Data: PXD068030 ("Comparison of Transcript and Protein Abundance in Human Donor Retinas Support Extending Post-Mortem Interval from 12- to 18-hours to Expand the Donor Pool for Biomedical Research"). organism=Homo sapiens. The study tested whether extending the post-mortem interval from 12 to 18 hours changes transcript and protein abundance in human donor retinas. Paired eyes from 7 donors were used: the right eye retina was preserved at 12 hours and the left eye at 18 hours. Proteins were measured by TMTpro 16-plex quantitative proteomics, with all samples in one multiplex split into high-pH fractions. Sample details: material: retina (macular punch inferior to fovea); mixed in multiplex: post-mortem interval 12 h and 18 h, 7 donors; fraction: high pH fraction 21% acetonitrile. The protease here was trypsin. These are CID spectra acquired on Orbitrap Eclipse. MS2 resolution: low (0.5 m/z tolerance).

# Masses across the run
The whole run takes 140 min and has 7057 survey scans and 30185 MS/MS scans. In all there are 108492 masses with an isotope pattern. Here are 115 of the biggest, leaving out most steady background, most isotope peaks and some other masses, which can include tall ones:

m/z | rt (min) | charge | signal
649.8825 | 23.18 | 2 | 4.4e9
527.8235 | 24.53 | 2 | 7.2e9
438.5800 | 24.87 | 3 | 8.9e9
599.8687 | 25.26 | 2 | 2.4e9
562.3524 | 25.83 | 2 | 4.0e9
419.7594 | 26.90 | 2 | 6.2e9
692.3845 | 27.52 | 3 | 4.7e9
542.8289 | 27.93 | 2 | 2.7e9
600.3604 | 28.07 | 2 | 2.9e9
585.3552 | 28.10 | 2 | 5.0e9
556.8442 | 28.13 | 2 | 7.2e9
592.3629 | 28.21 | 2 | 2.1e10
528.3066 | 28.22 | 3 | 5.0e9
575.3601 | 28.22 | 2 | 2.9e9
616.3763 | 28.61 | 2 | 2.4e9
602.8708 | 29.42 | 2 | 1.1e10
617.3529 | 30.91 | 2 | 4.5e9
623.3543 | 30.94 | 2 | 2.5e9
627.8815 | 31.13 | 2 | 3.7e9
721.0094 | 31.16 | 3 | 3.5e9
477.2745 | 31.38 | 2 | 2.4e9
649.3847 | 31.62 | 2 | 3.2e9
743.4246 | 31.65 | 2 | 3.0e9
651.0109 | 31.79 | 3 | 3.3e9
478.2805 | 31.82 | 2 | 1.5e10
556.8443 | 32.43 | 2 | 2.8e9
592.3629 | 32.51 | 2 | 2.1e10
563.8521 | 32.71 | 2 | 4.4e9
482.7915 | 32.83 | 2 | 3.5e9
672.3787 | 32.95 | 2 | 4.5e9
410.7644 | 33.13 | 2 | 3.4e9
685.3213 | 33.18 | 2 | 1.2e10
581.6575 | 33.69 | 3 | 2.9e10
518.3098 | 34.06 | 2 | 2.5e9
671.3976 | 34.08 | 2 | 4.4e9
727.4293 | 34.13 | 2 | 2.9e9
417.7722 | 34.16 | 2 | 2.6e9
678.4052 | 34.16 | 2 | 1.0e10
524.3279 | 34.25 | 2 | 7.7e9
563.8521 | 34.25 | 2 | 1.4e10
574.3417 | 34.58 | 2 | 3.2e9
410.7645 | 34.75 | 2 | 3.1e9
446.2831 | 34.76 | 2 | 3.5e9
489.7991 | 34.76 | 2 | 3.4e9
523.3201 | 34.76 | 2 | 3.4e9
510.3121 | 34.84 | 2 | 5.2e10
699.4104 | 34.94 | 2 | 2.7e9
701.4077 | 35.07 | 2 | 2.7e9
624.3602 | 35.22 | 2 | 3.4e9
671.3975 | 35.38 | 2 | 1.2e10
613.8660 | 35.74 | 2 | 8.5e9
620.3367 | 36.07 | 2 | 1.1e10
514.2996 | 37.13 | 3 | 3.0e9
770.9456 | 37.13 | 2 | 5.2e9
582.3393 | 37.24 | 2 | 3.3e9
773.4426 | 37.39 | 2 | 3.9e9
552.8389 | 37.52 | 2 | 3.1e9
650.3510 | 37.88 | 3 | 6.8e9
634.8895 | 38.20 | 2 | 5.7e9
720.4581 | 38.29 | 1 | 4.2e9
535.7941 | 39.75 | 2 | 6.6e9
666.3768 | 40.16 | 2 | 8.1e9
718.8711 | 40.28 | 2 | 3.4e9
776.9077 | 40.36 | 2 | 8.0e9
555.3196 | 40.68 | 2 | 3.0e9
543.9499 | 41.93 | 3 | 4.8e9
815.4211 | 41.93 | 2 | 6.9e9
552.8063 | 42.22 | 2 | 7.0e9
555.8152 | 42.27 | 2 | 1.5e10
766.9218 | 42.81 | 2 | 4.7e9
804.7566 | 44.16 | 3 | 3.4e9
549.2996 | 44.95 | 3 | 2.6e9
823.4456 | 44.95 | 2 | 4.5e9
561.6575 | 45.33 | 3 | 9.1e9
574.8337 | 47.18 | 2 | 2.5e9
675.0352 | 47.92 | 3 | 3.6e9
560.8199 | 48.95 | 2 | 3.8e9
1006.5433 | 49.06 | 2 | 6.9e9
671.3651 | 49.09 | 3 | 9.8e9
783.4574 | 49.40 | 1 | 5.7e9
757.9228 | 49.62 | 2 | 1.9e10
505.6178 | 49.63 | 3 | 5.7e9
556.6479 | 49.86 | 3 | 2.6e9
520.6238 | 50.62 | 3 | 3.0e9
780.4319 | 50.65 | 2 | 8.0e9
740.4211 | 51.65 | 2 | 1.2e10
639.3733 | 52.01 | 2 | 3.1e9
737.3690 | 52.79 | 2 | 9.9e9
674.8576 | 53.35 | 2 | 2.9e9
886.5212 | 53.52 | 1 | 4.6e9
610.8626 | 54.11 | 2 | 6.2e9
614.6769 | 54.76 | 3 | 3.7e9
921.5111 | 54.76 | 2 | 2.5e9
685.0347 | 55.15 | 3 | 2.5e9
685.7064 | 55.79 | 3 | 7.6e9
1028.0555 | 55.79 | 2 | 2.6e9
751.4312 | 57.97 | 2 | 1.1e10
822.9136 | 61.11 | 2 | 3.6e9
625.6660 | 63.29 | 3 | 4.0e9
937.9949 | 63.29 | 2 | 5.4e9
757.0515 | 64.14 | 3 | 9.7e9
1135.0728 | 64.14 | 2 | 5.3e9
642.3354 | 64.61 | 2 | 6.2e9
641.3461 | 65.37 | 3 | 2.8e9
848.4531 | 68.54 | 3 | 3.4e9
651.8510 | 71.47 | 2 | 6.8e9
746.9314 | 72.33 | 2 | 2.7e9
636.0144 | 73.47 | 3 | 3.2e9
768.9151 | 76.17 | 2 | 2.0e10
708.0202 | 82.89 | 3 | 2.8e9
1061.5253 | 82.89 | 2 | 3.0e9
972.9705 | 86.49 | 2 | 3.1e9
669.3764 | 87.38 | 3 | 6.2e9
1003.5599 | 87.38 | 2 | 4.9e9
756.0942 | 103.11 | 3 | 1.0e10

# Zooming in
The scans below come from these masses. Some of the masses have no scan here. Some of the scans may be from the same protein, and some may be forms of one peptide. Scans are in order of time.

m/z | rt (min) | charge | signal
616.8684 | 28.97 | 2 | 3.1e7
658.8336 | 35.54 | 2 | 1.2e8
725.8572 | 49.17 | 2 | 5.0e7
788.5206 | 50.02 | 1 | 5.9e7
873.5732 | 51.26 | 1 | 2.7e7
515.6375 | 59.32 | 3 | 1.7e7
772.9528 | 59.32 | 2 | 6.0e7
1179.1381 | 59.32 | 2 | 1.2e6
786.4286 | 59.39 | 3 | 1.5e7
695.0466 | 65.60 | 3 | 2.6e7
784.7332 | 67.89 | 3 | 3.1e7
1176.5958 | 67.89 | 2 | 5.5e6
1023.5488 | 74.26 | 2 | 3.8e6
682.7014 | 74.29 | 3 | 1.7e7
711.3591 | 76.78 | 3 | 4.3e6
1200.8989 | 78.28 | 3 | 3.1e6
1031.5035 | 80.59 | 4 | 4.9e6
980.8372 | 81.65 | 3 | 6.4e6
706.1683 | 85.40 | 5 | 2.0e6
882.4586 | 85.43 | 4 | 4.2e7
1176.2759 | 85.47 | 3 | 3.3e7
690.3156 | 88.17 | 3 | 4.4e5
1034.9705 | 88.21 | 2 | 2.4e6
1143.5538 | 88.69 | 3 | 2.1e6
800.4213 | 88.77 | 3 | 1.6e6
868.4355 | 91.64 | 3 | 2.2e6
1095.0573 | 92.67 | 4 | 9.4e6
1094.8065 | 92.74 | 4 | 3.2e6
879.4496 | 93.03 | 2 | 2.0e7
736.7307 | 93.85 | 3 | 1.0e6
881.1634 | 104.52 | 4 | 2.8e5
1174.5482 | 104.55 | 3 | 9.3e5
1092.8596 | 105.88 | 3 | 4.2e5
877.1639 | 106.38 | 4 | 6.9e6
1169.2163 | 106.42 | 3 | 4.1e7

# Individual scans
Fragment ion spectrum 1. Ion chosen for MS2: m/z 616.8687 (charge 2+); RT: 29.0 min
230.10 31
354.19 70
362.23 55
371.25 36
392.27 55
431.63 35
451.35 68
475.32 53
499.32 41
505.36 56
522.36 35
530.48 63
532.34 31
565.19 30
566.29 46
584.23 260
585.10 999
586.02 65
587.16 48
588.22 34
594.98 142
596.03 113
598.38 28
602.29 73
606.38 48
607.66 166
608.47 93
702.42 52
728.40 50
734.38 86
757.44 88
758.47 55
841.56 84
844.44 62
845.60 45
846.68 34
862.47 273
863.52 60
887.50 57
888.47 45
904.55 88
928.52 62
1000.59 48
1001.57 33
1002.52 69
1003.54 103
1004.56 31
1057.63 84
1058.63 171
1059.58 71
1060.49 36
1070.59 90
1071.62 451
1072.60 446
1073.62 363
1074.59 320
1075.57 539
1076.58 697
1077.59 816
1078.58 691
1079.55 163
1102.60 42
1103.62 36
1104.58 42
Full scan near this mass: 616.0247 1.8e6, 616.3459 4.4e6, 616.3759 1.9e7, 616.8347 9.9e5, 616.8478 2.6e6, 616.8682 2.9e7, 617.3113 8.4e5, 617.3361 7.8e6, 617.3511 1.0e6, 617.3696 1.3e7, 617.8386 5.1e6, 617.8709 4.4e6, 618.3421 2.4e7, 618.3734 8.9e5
Candidates:
1. [+304.2071]-SLTQQPVR, leaning
Source protein: Secernin-2 (SCRN2, Q96FV2), if the peptide is right
Fragment assignments:
371.25	y3
499.32	y4
728.40	y6
841.56	y7
392.27	b1
505.36	b2
606.38	b3
734.38	b4
862.47	b5
1058.63	b7
354.19	y3-NH3
844.44	b5-H2O
607.66	p-H2O²⁺
863.52	b5+i
1059.58	b7+i

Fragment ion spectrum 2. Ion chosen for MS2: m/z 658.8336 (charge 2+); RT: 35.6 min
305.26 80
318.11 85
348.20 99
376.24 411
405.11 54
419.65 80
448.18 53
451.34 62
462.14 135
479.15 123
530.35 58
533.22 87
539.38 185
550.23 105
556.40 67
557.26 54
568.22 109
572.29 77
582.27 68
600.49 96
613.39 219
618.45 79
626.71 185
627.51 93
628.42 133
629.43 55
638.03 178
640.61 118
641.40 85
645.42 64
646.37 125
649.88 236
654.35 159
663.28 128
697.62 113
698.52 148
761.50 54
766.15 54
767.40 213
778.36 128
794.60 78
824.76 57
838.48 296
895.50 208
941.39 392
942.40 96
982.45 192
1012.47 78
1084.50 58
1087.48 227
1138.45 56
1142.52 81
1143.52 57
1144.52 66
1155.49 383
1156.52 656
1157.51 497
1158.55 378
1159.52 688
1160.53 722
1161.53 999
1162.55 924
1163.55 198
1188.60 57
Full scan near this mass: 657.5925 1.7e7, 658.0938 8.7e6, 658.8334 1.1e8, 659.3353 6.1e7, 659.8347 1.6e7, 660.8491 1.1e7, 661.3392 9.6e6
Candidates:
1. [+304.2071]-AYDLAGSC[+57.0215]R, confident
Source protein: DNA topoisomerase 2-beta (TOP2B, Q02880)
Fragment assignments:
479.15	y4
550.23	y5
663.28	y6
778.36	y7
941.39	y8
376.24	b1
539.38	b2
654.35	b3
767.40	b4
838.48	b5
895.50	b6
982.45	b7
1142.52	b8
318.11	y2-NH3
405.11	y3-NH3
462.14	y4-NH3
533.22	y5-NH3
645.42	y6-H2O
348.20	a1
649.88	p-H2O²⁺
942.40	y8+i
1143.52	b8+i

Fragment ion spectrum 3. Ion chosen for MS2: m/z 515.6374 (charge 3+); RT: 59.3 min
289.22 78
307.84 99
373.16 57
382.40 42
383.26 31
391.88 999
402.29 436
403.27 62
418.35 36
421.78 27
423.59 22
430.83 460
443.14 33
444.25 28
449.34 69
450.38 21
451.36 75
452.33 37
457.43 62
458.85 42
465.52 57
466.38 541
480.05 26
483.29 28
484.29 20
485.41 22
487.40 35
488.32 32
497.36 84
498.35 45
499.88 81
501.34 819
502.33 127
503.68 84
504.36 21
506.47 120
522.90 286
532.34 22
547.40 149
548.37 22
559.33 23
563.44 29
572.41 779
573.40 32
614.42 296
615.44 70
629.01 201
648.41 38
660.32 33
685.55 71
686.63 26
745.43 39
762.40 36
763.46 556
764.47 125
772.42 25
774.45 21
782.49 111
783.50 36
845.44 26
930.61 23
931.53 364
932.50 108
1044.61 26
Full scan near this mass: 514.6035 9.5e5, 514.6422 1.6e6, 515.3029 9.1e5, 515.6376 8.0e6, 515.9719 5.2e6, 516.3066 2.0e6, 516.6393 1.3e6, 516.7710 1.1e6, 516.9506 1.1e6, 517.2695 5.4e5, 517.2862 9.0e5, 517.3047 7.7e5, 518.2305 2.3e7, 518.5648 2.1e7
Candidates:
1. [+304.2071]-LETDPAIVINR, confident
Source protein: Phosphopantothenate--cysteine ligase (PPCS, Q9HAB8)
Fragment assignments:
289.22	y2
402.29	y3
501.34	y4
614.42	y5
307.84	y5²⁺
685.55	y6
782.49	y7
391.88	y7²⁺
449.34	y8²⁺
499.88	y9²⁺
418.35	b1
547.40	b2
648.41	b3
763.46	b4
430.83	b5²⁺
931.53	b6
466.38	b6²⁺
1044.61	b7
522.90	b7²⁺
572.41	b8²⁺
629.01	b9²⁺
745.43	b4-H2O
403.27	y3+i
502.33	y4+i
548.37	b2+i
615.44	y5+i
686.63	y6+i
764.47	b4+i
783.50	y7+i
932.50	b6+i

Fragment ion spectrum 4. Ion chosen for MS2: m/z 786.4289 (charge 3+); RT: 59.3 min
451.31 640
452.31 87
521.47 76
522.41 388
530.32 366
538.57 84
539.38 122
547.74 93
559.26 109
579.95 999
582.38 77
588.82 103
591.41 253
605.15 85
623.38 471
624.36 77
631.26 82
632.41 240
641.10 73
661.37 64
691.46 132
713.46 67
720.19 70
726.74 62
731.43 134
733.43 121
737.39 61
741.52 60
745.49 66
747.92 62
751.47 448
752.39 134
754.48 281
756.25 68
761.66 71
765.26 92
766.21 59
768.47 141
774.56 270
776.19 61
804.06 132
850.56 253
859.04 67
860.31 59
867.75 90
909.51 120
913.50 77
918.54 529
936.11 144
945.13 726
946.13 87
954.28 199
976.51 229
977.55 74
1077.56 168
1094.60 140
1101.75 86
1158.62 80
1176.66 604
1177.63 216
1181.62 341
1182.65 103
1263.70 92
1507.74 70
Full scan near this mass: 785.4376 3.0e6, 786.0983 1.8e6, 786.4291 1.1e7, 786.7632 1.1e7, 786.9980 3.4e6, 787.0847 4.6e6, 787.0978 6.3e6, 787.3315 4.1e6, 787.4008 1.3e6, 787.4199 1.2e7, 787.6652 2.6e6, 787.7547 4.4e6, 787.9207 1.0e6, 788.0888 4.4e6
Candidates:
1. [+304.2071]-DIQDSLTVSN[+0.9840]EVQTAK[+304.2071], fairly confident
Source protein: F-actin-capping protein subunit alpha-2 (CAPZA2, P47755)
Fragment assignments:
451.31	y1
522.41	y2
623.38	y3
751.47	y4
850.56	y5
1094.60	y7
547.74	y7²⁺
1181.62	y8
591.41	y8²⁺
641.10	y9²⁺
691.46	y10²⁺
747.92	y11²⁺
661.37	b3
976.51	b6
1077.56	b7
1176.66	b8
588.82	b8²⁺
1263.70	b9
1507.74	b11
754.48	b11²⁺
804.06	b12²⁺
867.75	b13²⁺
918.54	b14²⁺
954.28	b15²⁺
733.43	y4-H2O
582.38	y8-H2O²⁺
1158.62	b8-H2O
579.95	b8-H2O²⁺
745.49	b11-H2O²⁺
859.04	b13-H2O²⁺
909.51	b14-H2O²⁺
945.13	b15-H2O²⁺
452.31	y1+i
624.36	y3+i
752.39	y4+i
977.55	b6+i
1177.63	b8+i
1182.65	y8+i

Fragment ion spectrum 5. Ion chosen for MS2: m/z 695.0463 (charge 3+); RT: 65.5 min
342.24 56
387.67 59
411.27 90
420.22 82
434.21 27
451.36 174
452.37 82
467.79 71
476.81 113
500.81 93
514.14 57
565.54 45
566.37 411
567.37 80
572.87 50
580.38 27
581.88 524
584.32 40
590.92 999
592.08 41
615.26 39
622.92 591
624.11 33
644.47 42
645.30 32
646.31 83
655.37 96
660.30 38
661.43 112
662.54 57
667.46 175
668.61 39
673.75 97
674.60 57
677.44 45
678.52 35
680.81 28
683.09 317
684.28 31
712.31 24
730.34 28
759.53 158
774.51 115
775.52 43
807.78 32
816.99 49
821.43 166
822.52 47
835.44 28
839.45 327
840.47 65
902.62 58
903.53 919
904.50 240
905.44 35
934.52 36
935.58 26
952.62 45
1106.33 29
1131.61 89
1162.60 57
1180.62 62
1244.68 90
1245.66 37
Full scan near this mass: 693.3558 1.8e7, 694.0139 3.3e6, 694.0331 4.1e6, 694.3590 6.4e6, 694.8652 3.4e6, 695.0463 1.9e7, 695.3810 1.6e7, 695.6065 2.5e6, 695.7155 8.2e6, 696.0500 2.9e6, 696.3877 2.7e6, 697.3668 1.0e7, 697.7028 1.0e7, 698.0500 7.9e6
Candidates:
1. [+304.2071]-EQVLEPMLN[+0.9840]GTDK[+304.2071], confident
Source protein: DNA topoisomerase 2-beta (TOP2B, Q02880)
Fragment assignments:
451.36	y1
566.37	y2
667.46	y3
839.45	y5
420.22	y5²⁺
952.62	y6
476.81	y6²⁺
1180.62	y8
590.92	y8²⁺
655.37	y9²⁺
434.21	b1
661.43	b3
774.51	b4
903.53	b5
500.81	b6²⁺
1131.61	b7
1244.68	b8
622.92	b8²⁺
759.53	b11²⁺
821.43	y5-H2O
934.52	y6-H2O
1162.60	y8-H2O
581.88	y8-H2O²⁺
646.31	y9-H2O²⁺
644.47	b3-NH3
567.37	y2+i
662.54	b3+i
668.61	y3+i
775.52	b4+i
840.47	y5+i
904.50	b5+i
935.58	y6-H2O+i
1245.66	b8+i

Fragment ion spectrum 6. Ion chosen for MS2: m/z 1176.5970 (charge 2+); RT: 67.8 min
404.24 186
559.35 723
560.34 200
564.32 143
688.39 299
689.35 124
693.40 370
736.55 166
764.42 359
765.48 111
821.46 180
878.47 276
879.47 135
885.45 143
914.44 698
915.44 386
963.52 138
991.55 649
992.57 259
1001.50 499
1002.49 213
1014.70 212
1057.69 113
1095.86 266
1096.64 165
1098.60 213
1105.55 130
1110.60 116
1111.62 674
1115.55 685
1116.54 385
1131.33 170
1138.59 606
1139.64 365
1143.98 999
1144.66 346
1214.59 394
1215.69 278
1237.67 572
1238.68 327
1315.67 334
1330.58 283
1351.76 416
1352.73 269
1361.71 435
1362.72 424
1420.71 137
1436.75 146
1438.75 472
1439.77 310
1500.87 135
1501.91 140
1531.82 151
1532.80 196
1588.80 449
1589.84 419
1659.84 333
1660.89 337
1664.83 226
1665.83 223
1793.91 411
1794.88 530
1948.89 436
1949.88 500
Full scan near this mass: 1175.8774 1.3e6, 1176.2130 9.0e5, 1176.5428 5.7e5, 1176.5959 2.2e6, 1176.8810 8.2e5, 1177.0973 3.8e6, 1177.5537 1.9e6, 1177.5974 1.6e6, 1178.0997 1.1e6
Candidates:
1. [+304.2071]-VC[+57.0215]EAGGLFVNSPEEPSLSR, confident
Source protein: Bifunctional epoxide hydrolase 2 (EPHX2, P34913)
Fragment assignments:
559.35	y5
688.39	y6
914.44	y8
1001.50	y9
1115.55	y10
1214.59	y11
1361.71	y12
1531.82	y14
1588.80	y15
1659.84	y16
1948.89	y18
404.24	b1
564.32	b2
693.40	b3
764.42	b4
821.46	b5
878.47	b6
991.55	b7
1138.59	b8
1237.67	b9
1351.76	b10
1438.75	b11
1664.83	b13
1793.91	b14
1098.60	y10-NH3
1420.71	b11-H2O
736.55	a4
963.52	a7
1110.60	a8
560.34	y5+i
689.35	y6+i
765.48	b4+i
879.47	b6+i
915.44	y8+i
992.57	b7+i
1002.49	y9+i
1116.54	y10+i
1139.64	b8+i
1215.69	y11+i
1238.68	b9+i
1352.73	b10+i
1362.72	y12+i
1439.77	b11+i
1589.84	y15+i
1660.89	y16+i
1665.83	b13+i
1794.88	b14+i
1949.88	y18+i

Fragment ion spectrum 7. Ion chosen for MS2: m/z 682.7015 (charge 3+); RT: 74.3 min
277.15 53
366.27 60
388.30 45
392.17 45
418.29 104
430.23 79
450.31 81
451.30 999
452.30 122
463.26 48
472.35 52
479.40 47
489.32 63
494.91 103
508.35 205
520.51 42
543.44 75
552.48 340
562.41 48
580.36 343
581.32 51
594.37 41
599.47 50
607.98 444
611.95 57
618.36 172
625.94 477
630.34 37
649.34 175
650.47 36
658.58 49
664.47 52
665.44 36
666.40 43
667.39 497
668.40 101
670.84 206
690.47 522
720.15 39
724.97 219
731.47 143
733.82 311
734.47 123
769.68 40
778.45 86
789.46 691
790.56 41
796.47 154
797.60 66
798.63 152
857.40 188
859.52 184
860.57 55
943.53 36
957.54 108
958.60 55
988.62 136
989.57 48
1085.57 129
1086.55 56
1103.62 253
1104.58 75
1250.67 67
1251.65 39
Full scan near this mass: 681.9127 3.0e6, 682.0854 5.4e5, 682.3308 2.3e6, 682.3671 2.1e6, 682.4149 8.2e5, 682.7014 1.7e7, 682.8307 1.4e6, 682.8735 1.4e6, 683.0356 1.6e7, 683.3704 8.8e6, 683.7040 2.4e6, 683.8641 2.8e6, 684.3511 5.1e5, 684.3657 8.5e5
Candidates:
1. [+304.2071]-IAELQEDFESEK[+304.2071], confident
Source protein: Myosin-10 (MYH10, P35580)
Fragment assignments:
451.30	y1
580.36	y2
667.39	y3
796.47	y4
943.53	y5
594.37	y7²⁺
418.29	b1
489.32	b2
618.36	b3
731.47	b4
859.52	b5
988.62	b6
494.91	b6²⁺
1103.62	b7
552.48	b7²⁺
1250.67	b8
625.94	b8²⁺
690.47	b9²⁺
733.82	b10²⁺
798.63	b11²⁺
562.41	y2-H2O
778.45	y4-H2O
1085.57	b7-H2O
543.44	b7-H2O²⁺
724.97	b10-H2O²⁺
789.46	b11-H2O²⁺
649.34	y3-H2O or y8-H2O²⁺
452.30	y1+i
581.32	y2+i
668.40	y3+i
797.60	y4+i
860.57	b5+i
989.57	b6+i
1104.58	b7+i
1251.65	b8+i

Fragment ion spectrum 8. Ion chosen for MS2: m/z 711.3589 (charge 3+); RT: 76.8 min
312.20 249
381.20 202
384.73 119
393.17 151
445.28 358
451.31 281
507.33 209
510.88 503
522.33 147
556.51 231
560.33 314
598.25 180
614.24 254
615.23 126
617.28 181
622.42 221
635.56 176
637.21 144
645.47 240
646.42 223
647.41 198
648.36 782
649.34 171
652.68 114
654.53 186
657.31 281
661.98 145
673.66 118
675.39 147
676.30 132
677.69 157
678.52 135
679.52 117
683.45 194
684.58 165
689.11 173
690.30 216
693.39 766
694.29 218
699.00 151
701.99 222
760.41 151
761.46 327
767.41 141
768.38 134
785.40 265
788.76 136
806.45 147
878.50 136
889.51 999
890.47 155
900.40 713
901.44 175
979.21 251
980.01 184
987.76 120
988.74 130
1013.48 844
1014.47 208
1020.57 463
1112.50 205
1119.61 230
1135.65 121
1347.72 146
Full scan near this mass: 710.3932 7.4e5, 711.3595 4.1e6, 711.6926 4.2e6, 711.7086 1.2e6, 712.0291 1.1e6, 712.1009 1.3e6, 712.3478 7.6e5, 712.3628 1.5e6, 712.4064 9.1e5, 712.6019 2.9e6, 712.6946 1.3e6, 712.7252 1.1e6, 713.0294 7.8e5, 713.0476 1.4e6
Candidates:
1. [+304.2071]-IDDLQMVLN[+0.9840]QTEDHR, confident
Source protein: V-type proton ATPase 116 kDa subunit a 1 (ATP6V0A1, Q93050)
Fragment assignments:
312.20	y2
657.31	y5
785.40	y6
393.17	y6²⁺
900.40	y7
1013.48	y8
507.33	y8²⁺
1112.50	y9
622.42	y10²⁺
648.36	b3
761.46	b4
889.51	b5
445.28	b5²⁺
1020.57	b6
510.88	b6²⁺
1119.61	b7
560.33	b7²⁺
1347.72	b9
767.41	y6-H2O
649.34	b3+i
890.47	b5+i
901.44	y7+i
1014.47	y8+i

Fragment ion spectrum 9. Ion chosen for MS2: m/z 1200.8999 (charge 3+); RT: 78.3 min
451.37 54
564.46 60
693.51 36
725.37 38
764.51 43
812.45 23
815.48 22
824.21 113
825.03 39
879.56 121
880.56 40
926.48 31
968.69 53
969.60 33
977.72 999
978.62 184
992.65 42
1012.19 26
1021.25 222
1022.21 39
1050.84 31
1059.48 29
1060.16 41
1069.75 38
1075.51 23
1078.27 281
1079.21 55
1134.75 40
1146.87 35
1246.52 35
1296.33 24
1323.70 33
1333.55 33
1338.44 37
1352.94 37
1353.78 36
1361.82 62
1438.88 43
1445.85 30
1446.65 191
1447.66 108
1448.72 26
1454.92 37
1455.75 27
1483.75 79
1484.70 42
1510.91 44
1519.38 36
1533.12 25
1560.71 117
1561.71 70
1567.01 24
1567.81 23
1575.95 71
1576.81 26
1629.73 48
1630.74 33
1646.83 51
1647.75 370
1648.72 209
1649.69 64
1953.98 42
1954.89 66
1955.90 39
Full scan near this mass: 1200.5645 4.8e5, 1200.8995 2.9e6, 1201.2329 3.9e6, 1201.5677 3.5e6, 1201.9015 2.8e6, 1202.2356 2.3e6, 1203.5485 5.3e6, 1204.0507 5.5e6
Candidates:
1. [+304.2071]-SDFASNC[+57.0215]C[+57.0215]SINSPPLYC[+57.0215]DSEIDAELK[+304.2071], confident
Source protein: Vitamin D-binding protein (GC, P02774)
Fragment assignments:
451.37	y1
564.46	y2
693.51	y3
764.51	y4
879.56	y5
992.65	y6
1323.70	y9
1483.75	y10
1646.83	y11
824.21	y11²⁺
1953.98	y14
977.72	y14²⁺
1021.25	y15²⁺
1078.27	y16²⁺
1134.75	y17²⁺
1438.88	y22²⁺
725.37	b4
812.45	b5
926.48	b6
1246.52	b8
1333.55	b9
1446.65	b10
1560.71	b11
1647.75	b12
1954.89	b15
1059.48	b16²⁺
1361.82	b21²⁺
1519.38	b24²⁺
1575.95	b25²⁺
1447.66	b10+i
1484.70	y10+i
1561.71	b11+i
1648.72	b12+i
1955.90	b15+i

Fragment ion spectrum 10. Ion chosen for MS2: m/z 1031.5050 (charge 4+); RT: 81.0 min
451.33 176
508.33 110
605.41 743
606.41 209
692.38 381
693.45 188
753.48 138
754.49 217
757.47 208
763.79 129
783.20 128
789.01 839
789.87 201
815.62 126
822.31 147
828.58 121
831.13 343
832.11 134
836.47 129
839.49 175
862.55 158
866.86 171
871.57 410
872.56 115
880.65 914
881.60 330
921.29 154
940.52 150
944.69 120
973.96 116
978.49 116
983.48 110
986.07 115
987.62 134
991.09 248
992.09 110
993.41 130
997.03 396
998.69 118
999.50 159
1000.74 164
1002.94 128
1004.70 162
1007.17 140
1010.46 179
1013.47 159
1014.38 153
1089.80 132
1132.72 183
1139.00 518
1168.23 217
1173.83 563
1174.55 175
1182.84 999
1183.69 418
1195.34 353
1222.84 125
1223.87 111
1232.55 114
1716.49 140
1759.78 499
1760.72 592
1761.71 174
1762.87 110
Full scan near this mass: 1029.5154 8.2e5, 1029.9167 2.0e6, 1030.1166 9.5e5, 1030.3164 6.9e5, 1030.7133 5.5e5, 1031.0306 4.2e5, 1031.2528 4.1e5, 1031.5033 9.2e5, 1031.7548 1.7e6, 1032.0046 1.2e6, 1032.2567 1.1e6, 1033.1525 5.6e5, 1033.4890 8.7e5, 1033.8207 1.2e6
Candidates:
1. [+304.2071]-AS[+79.9663]PITNDGEDEFVPSDGLDK[+304.2071]DEYTFSPGK[+304.2071], leaning
Source protein: DNA topoisomerase 2-beta (TOP2B, Q02880), if the peptide is right
Fragment assignments:
451.33	y1
508.33	y2
605.41	y3
692.38	y4
839.49	y5
940.52	y6
1004.70	y12²⁺
1182.84	y16²⁺
789.01	y16³⁺
753.48	b4
1716.49	b25²⁺
836.47	b5-H2O
1232.55	y8 or y17²⁺
1759.78	b13 or b26²⁺
1007.17	p-H3PO4⁴⁺
606.41	y3+i
693.45	y4+i

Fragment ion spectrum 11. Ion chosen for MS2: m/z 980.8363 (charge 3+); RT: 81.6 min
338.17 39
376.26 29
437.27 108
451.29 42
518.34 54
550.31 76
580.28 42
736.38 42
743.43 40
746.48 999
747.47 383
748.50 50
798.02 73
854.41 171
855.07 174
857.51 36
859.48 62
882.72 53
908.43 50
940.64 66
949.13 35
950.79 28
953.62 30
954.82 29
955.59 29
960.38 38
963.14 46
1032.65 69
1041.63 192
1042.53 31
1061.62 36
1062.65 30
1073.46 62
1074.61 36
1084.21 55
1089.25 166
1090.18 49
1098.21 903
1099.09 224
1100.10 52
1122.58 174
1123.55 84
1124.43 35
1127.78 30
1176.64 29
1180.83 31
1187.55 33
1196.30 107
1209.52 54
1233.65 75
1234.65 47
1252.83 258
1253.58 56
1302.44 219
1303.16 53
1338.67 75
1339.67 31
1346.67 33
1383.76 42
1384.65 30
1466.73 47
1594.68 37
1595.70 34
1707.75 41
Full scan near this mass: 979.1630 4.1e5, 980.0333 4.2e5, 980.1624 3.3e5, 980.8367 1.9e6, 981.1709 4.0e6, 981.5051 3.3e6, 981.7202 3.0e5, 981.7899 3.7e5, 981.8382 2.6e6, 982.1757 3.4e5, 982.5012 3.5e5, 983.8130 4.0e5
Candidates:
1. [+304.2071]-AAASMGDTLSEQQLGDSDIPVIVYR, confident
Source protein: Arf-GAP with Rho-GAP domain, ANK repeat and PH domain-containing protein 1 (ARAP1, Q96P48)
Fragment assignments:
338.17	y2
437.27	y3
550.31	y4
746.48	y6
859.48	y7
1061.62	y9
1176.64	y10
1233.65	y11
1346.67	y12
376.26	b1
518.34	b3
736.38	b5
908.43	b7
1122.58	b9
1209.52	b10
1338.67	b11
1466.73	b12
1594.68	b13
798.02	b13²⁺
1707.75	b14
854.41	b14²⁺
940.64	b16²⁺
1041.63	b18²⁺
1098.21	b19²⁺
1196.30	b21²⁺
1252.83	b22²⁺
1302.44	b23²⁺
1383.76	b24²⁺
857.51	y15-H2O²⁺
1032.65	b18-H2O²⁺
1089.25	b19-H2O²⁺
747.47	y6+i
1062.65	y9+i
1123.55	b9+i
1234.65	y11+i
1339.67	b11+i
1595.70	b13+i

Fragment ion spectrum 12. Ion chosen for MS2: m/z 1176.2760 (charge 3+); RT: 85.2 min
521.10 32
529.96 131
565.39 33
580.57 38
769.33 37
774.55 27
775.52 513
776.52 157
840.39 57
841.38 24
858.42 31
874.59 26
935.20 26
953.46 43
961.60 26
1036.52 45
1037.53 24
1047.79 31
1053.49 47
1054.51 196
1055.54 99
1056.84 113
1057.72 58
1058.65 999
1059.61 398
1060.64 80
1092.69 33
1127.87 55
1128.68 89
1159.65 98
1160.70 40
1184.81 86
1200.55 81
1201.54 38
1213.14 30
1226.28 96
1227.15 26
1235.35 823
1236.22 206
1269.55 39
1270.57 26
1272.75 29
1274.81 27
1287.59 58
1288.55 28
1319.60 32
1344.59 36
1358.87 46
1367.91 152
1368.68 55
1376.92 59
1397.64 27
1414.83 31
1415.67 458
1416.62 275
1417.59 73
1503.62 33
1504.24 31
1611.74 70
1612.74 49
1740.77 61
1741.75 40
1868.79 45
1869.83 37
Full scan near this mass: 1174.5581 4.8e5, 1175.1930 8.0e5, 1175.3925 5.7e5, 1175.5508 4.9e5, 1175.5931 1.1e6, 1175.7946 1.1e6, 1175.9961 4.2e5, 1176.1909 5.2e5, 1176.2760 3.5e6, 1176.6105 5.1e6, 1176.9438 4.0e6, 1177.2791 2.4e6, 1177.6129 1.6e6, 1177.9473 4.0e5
Candidates:
1. [+304.2071]-VEFDEEFSGAPVEGAGEEALTPSVPINK[+304.2071], confident
Source protein: DNA topoisomerase 2-beta (TOP2B, Q02880)
Fragment assignments:
565.39	y2
775.52	y4
874.59	y5
961.60	y6
1058.65	y7
529.96	y7²⁺
1159.65	y8
1272.75	y9
1056.84	y18²⁺
1053.49	b6
1200.55	b7
1287.59	b8
1344.59	b9
1415.67	b10
1611.74	b12
1740.77	b13
1868.79	b15
1184.81	b20²⁺
1235.35	b21²⁺
1269.55	b8-H2O
1397.64	b10-H2O
1226.28	b21-H2O²⁺
1367.91	b24-H2O²⁺
776.52	y4+i
1059.61	y7+i
1160.70	y8+i
1201.54	b7+i
1270.57	b8-H2O+i
1288.55	b8+i
1416.62	b10+i
1612.74	b12+i
1741.75	b13+i
1869.83	b15+i

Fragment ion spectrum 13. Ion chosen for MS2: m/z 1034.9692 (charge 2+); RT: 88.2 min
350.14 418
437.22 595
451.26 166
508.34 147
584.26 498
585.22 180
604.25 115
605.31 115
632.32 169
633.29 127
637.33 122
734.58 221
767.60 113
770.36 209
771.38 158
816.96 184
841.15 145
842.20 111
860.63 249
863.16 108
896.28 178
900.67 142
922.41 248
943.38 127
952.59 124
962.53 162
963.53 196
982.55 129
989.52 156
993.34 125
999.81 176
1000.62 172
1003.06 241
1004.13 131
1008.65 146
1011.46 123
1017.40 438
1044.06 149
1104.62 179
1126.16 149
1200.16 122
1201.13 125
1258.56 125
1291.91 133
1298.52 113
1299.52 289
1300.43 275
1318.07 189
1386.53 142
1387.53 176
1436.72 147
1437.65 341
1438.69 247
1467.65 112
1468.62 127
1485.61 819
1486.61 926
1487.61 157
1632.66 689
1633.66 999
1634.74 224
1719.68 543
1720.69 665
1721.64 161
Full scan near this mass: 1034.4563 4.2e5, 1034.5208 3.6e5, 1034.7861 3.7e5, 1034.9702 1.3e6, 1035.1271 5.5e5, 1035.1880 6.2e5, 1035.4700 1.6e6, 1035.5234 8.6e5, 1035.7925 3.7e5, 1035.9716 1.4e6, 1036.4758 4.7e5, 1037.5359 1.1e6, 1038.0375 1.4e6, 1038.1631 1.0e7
Candidates:
1. [+304.2071]-FDSNEEDSASVFSPSF, fairly confident
Source protein: DNA topoisomerase 2-beta (TOP2B, Q02880)
Fragment assignments:
350.14	y3
437.22	y4
584.26	y5
770.36	y7
1299.52	b9
1386.53	b10
1485.61	b11
1632.66	b12
1719.68	b13
637.33	b3-NH3
1467.65	b11-H2O
1468.62	b11-NH3
585.22	y5+i
1300.43	b9+i
1486.61	b11+i
1720.69	b13+i

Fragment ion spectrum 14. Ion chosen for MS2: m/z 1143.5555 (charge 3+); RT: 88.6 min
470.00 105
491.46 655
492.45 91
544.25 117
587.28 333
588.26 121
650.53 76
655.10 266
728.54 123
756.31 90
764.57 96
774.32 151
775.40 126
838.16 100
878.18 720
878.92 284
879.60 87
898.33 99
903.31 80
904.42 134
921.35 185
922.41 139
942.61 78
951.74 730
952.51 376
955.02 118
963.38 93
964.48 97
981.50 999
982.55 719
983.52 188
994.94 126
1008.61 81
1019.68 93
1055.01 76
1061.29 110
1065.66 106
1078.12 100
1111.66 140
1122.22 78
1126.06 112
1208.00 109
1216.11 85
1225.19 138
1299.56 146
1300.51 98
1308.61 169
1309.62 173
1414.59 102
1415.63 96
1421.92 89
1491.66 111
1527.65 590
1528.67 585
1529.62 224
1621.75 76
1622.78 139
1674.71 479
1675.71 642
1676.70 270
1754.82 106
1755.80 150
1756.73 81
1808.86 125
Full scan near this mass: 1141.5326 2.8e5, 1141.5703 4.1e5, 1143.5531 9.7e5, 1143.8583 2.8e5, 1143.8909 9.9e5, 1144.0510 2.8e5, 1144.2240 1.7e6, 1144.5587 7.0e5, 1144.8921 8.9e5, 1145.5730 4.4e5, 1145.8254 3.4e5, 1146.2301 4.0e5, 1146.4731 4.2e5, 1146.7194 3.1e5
Candidates:
1. [+304.2071]-TSFDQDSDVDIFPSDFPTEPPSLPR[+0.9840]TGR, doubtful
2. [+304.2071]-TSFDQDSDVDIFPSDFPTEPPSLPRTGR[+0.9840], doubtful
Source protein: DNA topoisomerase 2-beta (TOP2B, Q02880), if the peptide is right
Fragment assignments for the first candidate:
587.28	y5
981.50	y9
491.46	y9²⁺
1308.61	y12
655.10	y12²⁺
728.54	y13²⁺
1754.82	y16
878.18	y16²⁺
951.74	y17²⁺
1065.66	y19²⁺
1216.11	y22²⁺
1299.56	b9
650.53	b9²⁺
1414.59	b10
1527.65	b11
1674.71	b12
1061.29	b16²⁺
1421.92	b23²⁺
964.48	y9-NH3
942.61	y17-H2O²⁺
588.26	y5+i
982.55	y9+i
1300.51	b9+i
1309.62	y12+i
1415.63	b10+i
1528.67	b11+i

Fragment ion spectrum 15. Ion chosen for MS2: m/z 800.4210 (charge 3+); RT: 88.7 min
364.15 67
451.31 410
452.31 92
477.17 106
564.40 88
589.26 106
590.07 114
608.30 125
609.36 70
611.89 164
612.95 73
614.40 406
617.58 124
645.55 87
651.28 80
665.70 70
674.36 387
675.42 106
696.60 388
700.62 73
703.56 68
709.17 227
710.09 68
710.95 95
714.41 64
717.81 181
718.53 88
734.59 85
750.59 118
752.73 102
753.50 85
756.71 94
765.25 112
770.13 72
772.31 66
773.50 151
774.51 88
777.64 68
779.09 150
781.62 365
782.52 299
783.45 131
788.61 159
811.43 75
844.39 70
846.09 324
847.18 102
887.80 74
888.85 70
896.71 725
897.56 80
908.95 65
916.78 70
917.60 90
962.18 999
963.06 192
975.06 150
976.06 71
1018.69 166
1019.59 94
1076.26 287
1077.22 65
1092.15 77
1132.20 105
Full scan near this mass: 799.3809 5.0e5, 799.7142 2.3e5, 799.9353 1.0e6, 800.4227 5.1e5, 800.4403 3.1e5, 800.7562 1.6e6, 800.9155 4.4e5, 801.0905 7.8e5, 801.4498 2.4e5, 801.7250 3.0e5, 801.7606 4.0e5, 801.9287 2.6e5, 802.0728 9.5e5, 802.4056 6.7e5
Candidates:
1. M[+15.9949]TDIMTEGITIVEDINK[+304.2071]R, confident
Source protein: Syntaxin-binding protein 1 (STXBP1, P61764)
Fragment assignments:
696.60	y9²⁺
781.62	y11²⁺
846.09	y12²⁺
896.71	y13²⁺
962.18	y14²⁺
1018.69	y15²⁺
1076.26	y16²⁺
364.15	b3
477.17	b4
608.30	b5
709.17	b6
611.89	b11²⁺
703.56	y3-H2O
589.26	y7²⁺ or y2-H2O
710.09	b6+i

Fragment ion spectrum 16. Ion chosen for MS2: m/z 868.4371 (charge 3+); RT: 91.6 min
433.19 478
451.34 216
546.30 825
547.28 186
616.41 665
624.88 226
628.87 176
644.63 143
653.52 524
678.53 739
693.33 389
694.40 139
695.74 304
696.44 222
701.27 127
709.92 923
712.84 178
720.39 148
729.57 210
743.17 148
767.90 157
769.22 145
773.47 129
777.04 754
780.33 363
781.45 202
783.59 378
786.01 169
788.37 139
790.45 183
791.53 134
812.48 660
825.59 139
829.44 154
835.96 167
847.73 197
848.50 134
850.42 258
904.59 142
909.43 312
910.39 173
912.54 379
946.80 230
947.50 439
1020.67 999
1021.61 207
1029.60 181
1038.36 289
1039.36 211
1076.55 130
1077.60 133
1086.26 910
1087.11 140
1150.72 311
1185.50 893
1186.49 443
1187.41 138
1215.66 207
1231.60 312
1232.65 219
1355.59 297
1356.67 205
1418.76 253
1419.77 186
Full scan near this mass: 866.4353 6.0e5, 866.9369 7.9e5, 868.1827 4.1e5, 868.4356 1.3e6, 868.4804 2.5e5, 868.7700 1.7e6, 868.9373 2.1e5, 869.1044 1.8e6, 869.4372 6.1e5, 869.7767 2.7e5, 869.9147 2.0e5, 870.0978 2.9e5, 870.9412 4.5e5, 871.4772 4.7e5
Candidates:
1. [+304.2071]-Q[+0.9840]LPFRGDEGIFEESFIEER, tentative
2. [+304.2071]-QLPFR[+0.9840]GDEGIFEESFIEER, doubtful
Source protein: Sorting nexin-12 (SNX12, Q9UMY4)
Fragment assignments for the first candidate:
433.19	y3
546.30	y4
693.33	y5
780.33	y6
909.43	y7
1038.36	y8
1185.50	y9
1355.59	y11
678.53	y11²⁺
743.17	y12²⁺
947.50	b5
624.88	b8²⁺
653.52	b9²⁺
1418.76	b10
709.92	b10²⁺
783.59	b11²⁺
912.54	b13²⁺
1029.60	b15²⁺
1086.26	b16²⁺
1150.72	b17²⁺
773.47	b4-H2O
1231.60	b8-NH3
616.41	a3
694.40	y5+i
781.45	y6+i
910.39	y7+i
1039.36	y8+i
1186.49	y9+i
1232.65	b8-NH3+i
1356.67	y11+i
1419.77	b10+i

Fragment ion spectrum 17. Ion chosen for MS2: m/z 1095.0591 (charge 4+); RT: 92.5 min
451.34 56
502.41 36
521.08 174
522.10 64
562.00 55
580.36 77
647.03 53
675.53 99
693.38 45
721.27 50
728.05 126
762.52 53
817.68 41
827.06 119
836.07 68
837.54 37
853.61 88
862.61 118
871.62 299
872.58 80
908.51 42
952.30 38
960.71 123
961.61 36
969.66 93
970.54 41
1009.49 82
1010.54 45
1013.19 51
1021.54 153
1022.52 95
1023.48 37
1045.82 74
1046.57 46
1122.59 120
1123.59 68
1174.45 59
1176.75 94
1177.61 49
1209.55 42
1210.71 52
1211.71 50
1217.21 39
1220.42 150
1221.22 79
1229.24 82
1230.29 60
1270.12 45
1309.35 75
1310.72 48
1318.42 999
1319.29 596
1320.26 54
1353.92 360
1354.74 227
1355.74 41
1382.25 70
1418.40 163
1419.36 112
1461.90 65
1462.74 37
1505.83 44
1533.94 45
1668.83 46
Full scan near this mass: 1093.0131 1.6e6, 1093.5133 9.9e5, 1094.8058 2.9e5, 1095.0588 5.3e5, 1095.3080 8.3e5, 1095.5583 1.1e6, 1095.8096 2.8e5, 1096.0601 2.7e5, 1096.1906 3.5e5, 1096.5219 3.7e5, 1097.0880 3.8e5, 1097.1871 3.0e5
Candidates:
1. [+304.2071]-SITNSTLTSTGSSEAPVSFDGLPLEEEALEGDGSLEK[+304.2071] at M+1, confident
Source protein: Protein Aster-B (GRAMD1B, Q3KR37)
Fragment assignments:
451.34	y1
580.36	y2
693.38	y3
837.54	y5
952.30	y6
1009.49	y7
960.71	y15²⁺
1176.75	y19²⁺
1318.42	y22²⁺
1353.92	y23²⁺
1418.40	y24²⁺
1461.90	y25²⁺
1533.94	y27²⁺
908.51	b6
1021.54	b7
1122.59	b8
1209.55	b9
1310.72	b10
728.05	b12²⁺
871.62	b15²⁺
969.66	b17²⁺
1013.19	b18²⁺
1229.24	b22²⁺
762.52	y4-H2O
675.53	y3-H2O or b11-H2O²⁺
1220.42	y20²⁺ or b22-H2O²⁺
1010.54	y7+i
1022.52	b7+i
1123.59	b8+i

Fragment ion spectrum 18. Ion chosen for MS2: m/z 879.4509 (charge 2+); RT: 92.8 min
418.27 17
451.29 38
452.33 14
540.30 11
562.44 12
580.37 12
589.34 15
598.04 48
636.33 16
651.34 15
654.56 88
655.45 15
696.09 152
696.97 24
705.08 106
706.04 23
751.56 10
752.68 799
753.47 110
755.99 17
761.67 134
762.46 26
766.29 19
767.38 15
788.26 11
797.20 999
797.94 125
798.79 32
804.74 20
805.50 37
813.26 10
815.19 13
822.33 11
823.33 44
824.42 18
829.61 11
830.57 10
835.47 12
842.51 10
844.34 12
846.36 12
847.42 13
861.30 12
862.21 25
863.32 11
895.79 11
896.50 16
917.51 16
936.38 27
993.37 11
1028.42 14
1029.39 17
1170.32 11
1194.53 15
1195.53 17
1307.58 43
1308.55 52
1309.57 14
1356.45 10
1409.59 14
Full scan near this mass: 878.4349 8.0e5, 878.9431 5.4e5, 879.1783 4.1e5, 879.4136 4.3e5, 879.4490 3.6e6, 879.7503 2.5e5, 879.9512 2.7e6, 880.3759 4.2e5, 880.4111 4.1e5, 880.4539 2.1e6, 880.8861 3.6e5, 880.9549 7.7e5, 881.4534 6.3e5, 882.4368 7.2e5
Candidates:
1. [+304.2071]-YAGPEDDAAITLAF, leaning
Source protein: DNA topoisomerase 2-beta (TOP2B, Q02880), if the peptide is right
Fragment assignments:
451.29	y4
936.38	y9
1307.58	b10
452.33	y4+i

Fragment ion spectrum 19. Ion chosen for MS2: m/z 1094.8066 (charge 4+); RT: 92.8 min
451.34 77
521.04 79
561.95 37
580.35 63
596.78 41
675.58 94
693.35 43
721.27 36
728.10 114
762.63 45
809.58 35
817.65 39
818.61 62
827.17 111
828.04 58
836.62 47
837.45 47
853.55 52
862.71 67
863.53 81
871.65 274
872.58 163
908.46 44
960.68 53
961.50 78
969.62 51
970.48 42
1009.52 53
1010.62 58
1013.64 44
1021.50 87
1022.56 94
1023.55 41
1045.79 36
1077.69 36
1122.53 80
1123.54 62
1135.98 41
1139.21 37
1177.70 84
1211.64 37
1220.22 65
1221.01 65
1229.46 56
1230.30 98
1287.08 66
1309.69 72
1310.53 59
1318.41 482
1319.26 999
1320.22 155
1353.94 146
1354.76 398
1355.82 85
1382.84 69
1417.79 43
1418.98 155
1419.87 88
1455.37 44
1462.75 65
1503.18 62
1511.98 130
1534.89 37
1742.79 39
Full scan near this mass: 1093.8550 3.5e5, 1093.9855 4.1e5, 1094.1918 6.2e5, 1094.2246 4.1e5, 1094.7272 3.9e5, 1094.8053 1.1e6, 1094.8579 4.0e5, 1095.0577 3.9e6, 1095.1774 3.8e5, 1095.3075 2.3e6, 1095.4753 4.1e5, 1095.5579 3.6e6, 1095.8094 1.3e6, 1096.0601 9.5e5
Candidates:
1. [+304.2071]-SITNSTLTSTGSSEAPVSFDGLPLEEEALEGDGSLEK[+304.2071], fairly confident
Source protein: Protein Aster-B (GRAMD1B, Q3KR37)
Fragment assignments:
451.34	y1
580.35	y2
693.35	y3
1009.52	y7
1318.41	y22²⁺
1353.94	y23²⁺
908.46	b6
1021.50	b7
1122.53	b8
728.10	b12²⁺
871.65	b15²⁺
1123.54	b8+i

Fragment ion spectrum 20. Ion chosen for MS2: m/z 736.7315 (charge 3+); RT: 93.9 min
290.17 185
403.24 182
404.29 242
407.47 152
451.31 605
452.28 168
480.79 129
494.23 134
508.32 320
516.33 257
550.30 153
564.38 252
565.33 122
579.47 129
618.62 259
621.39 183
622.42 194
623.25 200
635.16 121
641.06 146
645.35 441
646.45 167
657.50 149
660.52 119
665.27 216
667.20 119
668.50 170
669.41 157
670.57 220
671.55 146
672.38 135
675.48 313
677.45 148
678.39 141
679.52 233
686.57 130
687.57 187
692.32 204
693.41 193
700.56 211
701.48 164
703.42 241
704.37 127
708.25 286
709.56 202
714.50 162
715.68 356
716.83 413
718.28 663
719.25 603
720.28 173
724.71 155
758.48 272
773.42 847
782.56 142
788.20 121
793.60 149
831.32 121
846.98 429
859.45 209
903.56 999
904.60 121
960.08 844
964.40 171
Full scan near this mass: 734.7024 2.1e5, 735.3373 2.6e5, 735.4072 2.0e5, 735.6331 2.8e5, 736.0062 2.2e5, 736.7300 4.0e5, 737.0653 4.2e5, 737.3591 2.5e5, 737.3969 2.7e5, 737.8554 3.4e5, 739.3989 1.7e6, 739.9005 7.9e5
Candidates:
1. [+304.2071]-VPASM[+15.9949]TAEELTLEILDR, confident
Source protein: Arf-GAP with Rho-GAP domain, ANK repeat and PH domain-containing protein 1 (ARAP1, Q96P48)
Fragment assignments:
290.17	y2
403.24	y3
516.33	y4
645.35	y5
758.48	y6
859.45	y7
404.29	b1
675.48	b10²⁺
782.56	b12²⁺
846.98	b13²⁺
960.08	b15²⁺
716.83	b11-H2O²⁺
773.42	b12-H2O²⁺
646.45	y5+i

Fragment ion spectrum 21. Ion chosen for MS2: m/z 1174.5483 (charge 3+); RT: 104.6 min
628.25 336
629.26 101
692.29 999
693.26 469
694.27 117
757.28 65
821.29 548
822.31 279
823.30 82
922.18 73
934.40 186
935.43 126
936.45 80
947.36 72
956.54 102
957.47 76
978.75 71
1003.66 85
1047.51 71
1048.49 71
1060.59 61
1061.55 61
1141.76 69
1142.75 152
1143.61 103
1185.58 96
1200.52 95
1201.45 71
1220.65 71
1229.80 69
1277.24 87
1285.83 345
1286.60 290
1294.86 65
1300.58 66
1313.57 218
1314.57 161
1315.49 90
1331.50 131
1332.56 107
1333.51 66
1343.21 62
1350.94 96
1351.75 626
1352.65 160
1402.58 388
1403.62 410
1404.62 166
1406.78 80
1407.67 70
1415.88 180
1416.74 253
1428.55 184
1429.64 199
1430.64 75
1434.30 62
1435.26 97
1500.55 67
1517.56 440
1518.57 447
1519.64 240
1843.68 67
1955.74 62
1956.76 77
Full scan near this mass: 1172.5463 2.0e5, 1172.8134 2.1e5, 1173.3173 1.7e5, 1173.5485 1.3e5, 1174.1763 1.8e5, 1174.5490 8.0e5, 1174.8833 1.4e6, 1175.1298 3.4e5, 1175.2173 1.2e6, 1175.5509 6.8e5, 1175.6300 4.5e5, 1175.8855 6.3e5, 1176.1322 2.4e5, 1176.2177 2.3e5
Candidates:
1. [+304.2071]-TQQFFDEMADPDLLEESSSLLEPSEM[+15.9949]GR, fairly confident
Source protein: V-type proton ATPase 116 kDa subunit a 1 (ATP6V0A1, Q93050)
Fragment assignments:
692.29	y6
821.29	y7
934.40	y8
1047.51	y9
1060.59	y19²⁺
956.54	b5
1200.52	b7
1331.50	b8
1402.58	b9
1517.56	b10
1955.74	b14
1350.94	b21²⁺
1415.88	b22²⁺
1313.57	b8-H2O
1500.55	b10-NH3
1185.58	b18-H2O²⁺
1285.83	b20-H2O²⁺
1406.78	b22-H2O²⁺
693.26	y6+i
822.31	y7+i
935.43	y8+i
957.47	b5+i
1201.45	b7+i
1332.56	b8+i
1403.62	b9+i
1518.57	b10+i
1956.76	b14+i

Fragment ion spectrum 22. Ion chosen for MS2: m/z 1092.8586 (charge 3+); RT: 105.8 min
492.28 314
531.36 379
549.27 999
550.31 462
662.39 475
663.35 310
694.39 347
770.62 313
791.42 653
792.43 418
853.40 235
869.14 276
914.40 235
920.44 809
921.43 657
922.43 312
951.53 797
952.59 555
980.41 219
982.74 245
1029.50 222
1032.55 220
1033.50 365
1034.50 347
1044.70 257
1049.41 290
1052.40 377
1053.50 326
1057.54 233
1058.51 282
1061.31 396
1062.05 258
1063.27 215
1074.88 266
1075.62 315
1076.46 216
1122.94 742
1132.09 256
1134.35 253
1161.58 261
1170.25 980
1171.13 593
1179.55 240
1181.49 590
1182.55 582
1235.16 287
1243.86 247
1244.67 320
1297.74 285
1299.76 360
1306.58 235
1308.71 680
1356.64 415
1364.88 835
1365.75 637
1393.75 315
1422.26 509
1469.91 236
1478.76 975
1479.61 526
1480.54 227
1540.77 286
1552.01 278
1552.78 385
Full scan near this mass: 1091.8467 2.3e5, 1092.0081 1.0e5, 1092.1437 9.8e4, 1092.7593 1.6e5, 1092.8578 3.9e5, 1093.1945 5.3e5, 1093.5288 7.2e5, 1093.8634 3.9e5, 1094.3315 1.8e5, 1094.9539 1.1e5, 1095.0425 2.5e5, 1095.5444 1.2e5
Candidates:
1. [+304.2071]-LIYGTVTEDNEEEDDDTLEELGGLFR, confident
Source protein: Ribosome biogenesis protein BMS1 homolog (BMS1, Q14692)
Fragment assignments:
492.28	y4
549.27	y5
662.39	y6
791.42	y7
920.44	y8
1033.50	y9
531.36	b2
694.39	b3
951.53	b6
1181.49	b8
1122.94	b17²⁺
1243.86	b19²⁺
1364.88	b21²⁺
1552.01	b25²⁺
1170.25	b18-H2O²⁺
550.31	y5+i
792.43	y7+i
952.59	b6+i

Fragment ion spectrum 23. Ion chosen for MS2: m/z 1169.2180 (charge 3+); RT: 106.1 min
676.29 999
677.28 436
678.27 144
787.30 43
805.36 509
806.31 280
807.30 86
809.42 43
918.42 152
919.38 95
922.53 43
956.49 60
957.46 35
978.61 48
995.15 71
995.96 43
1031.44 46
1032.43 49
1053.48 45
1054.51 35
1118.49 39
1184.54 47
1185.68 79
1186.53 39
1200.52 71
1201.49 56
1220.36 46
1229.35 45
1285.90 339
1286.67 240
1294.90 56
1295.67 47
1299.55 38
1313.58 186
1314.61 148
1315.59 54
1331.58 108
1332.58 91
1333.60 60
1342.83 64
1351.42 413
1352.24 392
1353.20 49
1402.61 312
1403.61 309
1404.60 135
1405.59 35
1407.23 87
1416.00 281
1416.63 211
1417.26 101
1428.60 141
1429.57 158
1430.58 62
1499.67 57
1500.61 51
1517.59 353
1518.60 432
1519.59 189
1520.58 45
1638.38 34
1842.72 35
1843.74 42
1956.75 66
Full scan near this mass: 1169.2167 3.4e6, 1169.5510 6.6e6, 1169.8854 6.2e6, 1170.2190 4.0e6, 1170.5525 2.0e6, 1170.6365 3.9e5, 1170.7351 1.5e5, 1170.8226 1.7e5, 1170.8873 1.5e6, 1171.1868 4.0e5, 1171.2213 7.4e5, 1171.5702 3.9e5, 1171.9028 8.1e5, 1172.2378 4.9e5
Against scan 21, this peptide measures about 15.99 Da lighter. The peaks in common include that scan's b5, b7, b8, b9, b10, b21²⁺ and b22²⁺. Shifted by that mass: scan 21's y6 to 676.29, y7 to 805.36, y8 to 918.42, y9 to 1031.44.
Candidates:
1. [+304.2071]-TQQFFDEMADPDLLEESSSLLEPSEMGR, fairly confident
Source protein: V-type proton ATPase 116 kDa subunit a 1 (ATP6V0A1, Q93050)
Fragment assignments:
676.29	y6
805.36	y7
918.42	y8
1031.44	y9
1118.49	y10
995.15	y18²⁺
809.42	b4
956.49	b5
1200.52	b7
1331.58	b8
1402.61	b9
1517.59	b10
1842.72	b13
978.61	b14²⁺
1351.42	b21²⁺
1416.00	b22²⁺
787.30	y7-H2O
1053.48	b6-H2O
1313.58	b8-H2O
1499.67	b10-H2O
1185.68	b18-H2O²⁺
1285.90	b20-H2O²⁺
677.28	y6+i
806.31	y7+i
919.38	y8+i
957.46	b5+i
1201.49	b7+i
1332.58	b8+i
1403.61	b9+i
1843.74	b13+i

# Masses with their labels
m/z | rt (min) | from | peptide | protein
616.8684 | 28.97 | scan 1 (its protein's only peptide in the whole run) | [+304.2071]-SLTQQPVR (uncertain) | SCRN2, if the peptide is right (rests on one peptide)
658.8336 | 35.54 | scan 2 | [+304.2071]-AYDLAGSC[+57.0215]R | TOP2B
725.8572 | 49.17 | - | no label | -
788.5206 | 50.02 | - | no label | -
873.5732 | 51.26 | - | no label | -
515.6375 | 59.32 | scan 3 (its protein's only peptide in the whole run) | [+304.2071]-LETDPAIVINR | PPCS (rests on one peptide)
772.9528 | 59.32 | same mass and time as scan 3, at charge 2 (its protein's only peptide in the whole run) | [+304.2071]-LETDPAIVINR | PPCS (rests on one peptide)
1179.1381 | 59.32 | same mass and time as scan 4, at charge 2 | [+304.2071]-DIQDSLTVSN[+0.9840]EVQTAK[+304.2071] | CAPZA2
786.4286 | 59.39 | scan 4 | [+304.2071]-DIQDSLTVSN[+0.9840]EVQTAK[+304.2071] | CAPZA2
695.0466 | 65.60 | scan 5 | [+304.2071]-EQVLEPMLN[+0.9840]GTDK[+304.2071] | TOP2B
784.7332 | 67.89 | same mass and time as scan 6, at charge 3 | [+304.2071]-VC[+57.0215]EAGGLFVNSPEEPSLSR | EPHX2
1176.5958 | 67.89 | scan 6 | [+304.2071]-VC[+57.0215]EAGGLFVNSPEEPSLSR | EPHX2
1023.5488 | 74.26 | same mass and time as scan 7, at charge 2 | [+304.2071]-IAELQEDFESEK[+304.2071] | MYH10
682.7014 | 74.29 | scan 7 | [+304.2071]-IAELQEDFESEK[+304.2071] | MYH10
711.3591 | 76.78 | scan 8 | [+304.2071]-IDDLQMVLN[+0.9840]QTEDHR | ATP6V0A1
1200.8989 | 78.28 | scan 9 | [+304.2071]-SDFASNC[+57.0215]C[+57.0215]SINSPPLYC[+57.0215]DSEIDAELK[+304.2071] | GC
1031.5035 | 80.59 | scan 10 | [+304.2071]-AS[+79.9663]PITNDGEDEFVPSDGLDK[+304.2071]DEYTFSPGK[+304.2071] (uncertain) | TOP2B, if the peptide is right
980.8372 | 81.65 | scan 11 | [+304.2071]-AAASMGDTLSEQQLGDSDIPVIVYR | ARAP1
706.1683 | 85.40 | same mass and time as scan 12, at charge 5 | [+304.2071]-VEFDEEFSGAPVEGAGEEALTPSVPINK[+304.2071] | TOP2B
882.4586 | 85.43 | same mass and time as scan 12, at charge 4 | [+304.2071]-VEFDEEFSGAPVEGAGEEALTPSVPINK[+304.2071] | TOP2B
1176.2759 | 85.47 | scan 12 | [+304.2071]-VEFDEEFSGAPVEGAGEEALTPSVPINK[+304.2071] | TOP2B
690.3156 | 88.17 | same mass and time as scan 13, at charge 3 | [+304.2071]-FDSNEEDSASVFSPSF | TOP2B
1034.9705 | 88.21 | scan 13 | [+304.2071]-FDSNEEDSASVFSPSF | TOP2B
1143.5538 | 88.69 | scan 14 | [+304.2071]-TSFDQDSDVDIFPSDFPTEPPSLPR[+0.9840]TGR (only a guess) | TOP2B, if the peptide is right
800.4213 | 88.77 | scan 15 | M[+15.9949]TDIMTEGITIVEDINK[+304.2071]R | STXBP1
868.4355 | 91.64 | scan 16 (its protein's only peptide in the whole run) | [+304.2071]-Q[+0.9840]LPFRGDEGIFEESFIEER (site uncertain) | SNX12 (rests on one peptide)
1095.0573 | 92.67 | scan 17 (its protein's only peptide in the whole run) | [+304.2071]-SITNSTLTSTGSSEAPVSFDGLPLEEEALEGDGSLEK[+304.2071] at M+1 | GRAMD1B (rests on one peptide)
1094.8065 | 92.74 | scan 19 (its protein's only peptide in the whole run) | [+304.2071]-SITNSTLTSTGSSEAPVSFDGLPLEEEALEGDGSLEK[+304.2071] | GRAMD1B (rests on one peptide)
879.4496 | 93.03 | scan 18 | [+304.2071]-YAGPEDDAAITLAF (uncertain) | TOP2B, if the peptide is right
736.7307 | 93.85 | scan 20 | [+304.2071]-VPASM[+15.9949]TAEELTLEILDR | ARAP1
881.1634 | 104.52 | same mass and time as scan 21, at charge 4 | [+304.2071]-TQQFFDEMADPDLLEESSSLLEPSEM[+15.9949]GR | ATP6V0A1
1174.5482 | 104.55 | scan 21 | [+304.2071]-TQQFFDEMADPDLLEESSSLLEPSEM[+15.9949]GR | ATP6V0A1
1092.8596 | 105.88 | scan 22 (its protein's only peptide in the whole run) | [+304.2071]-LIYGTVTEDNEEEDDDTLEELGGLFR | BMS1 (rests on one peptide)
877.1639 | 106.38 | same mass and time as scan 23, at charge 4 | [+304.2071]-TQQFFDEMADPDLLEESSSLLEPSEMGR | ATP6V0A1
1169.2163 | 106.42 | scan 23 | [+304.2071]-TQQFFDEMADPDLLEESSSLLEPSEMGR | ATP6V0A1

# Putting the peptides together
- Scans 2, 5, 12 and 13: 4 peptides of DNA topoisomerase 2-beta (TOP2B, Q02880). These scans cover residues 264-272, 958-970, 1272-1299 and 1464-1479 of its 1626 residues. Scans 10, 14 and 18 may belong here too.
- Scans 8, 21 and 23: 2 peptides of V-type proton ATPase 116 kDa subunit a 1 (ATP6V0A1, Q93050). These scans cover residues 135-162 and 265-279 of its 837 residues.
- Scans 11 and 20: 2 peptides of Arf-GAP with Rho-GAP domain, ANK repeat and PH domain-containing protein 1 (ARAP1, Q96P48). These scans cover residues 952-976 and 1193-1209 of its 1450 residues.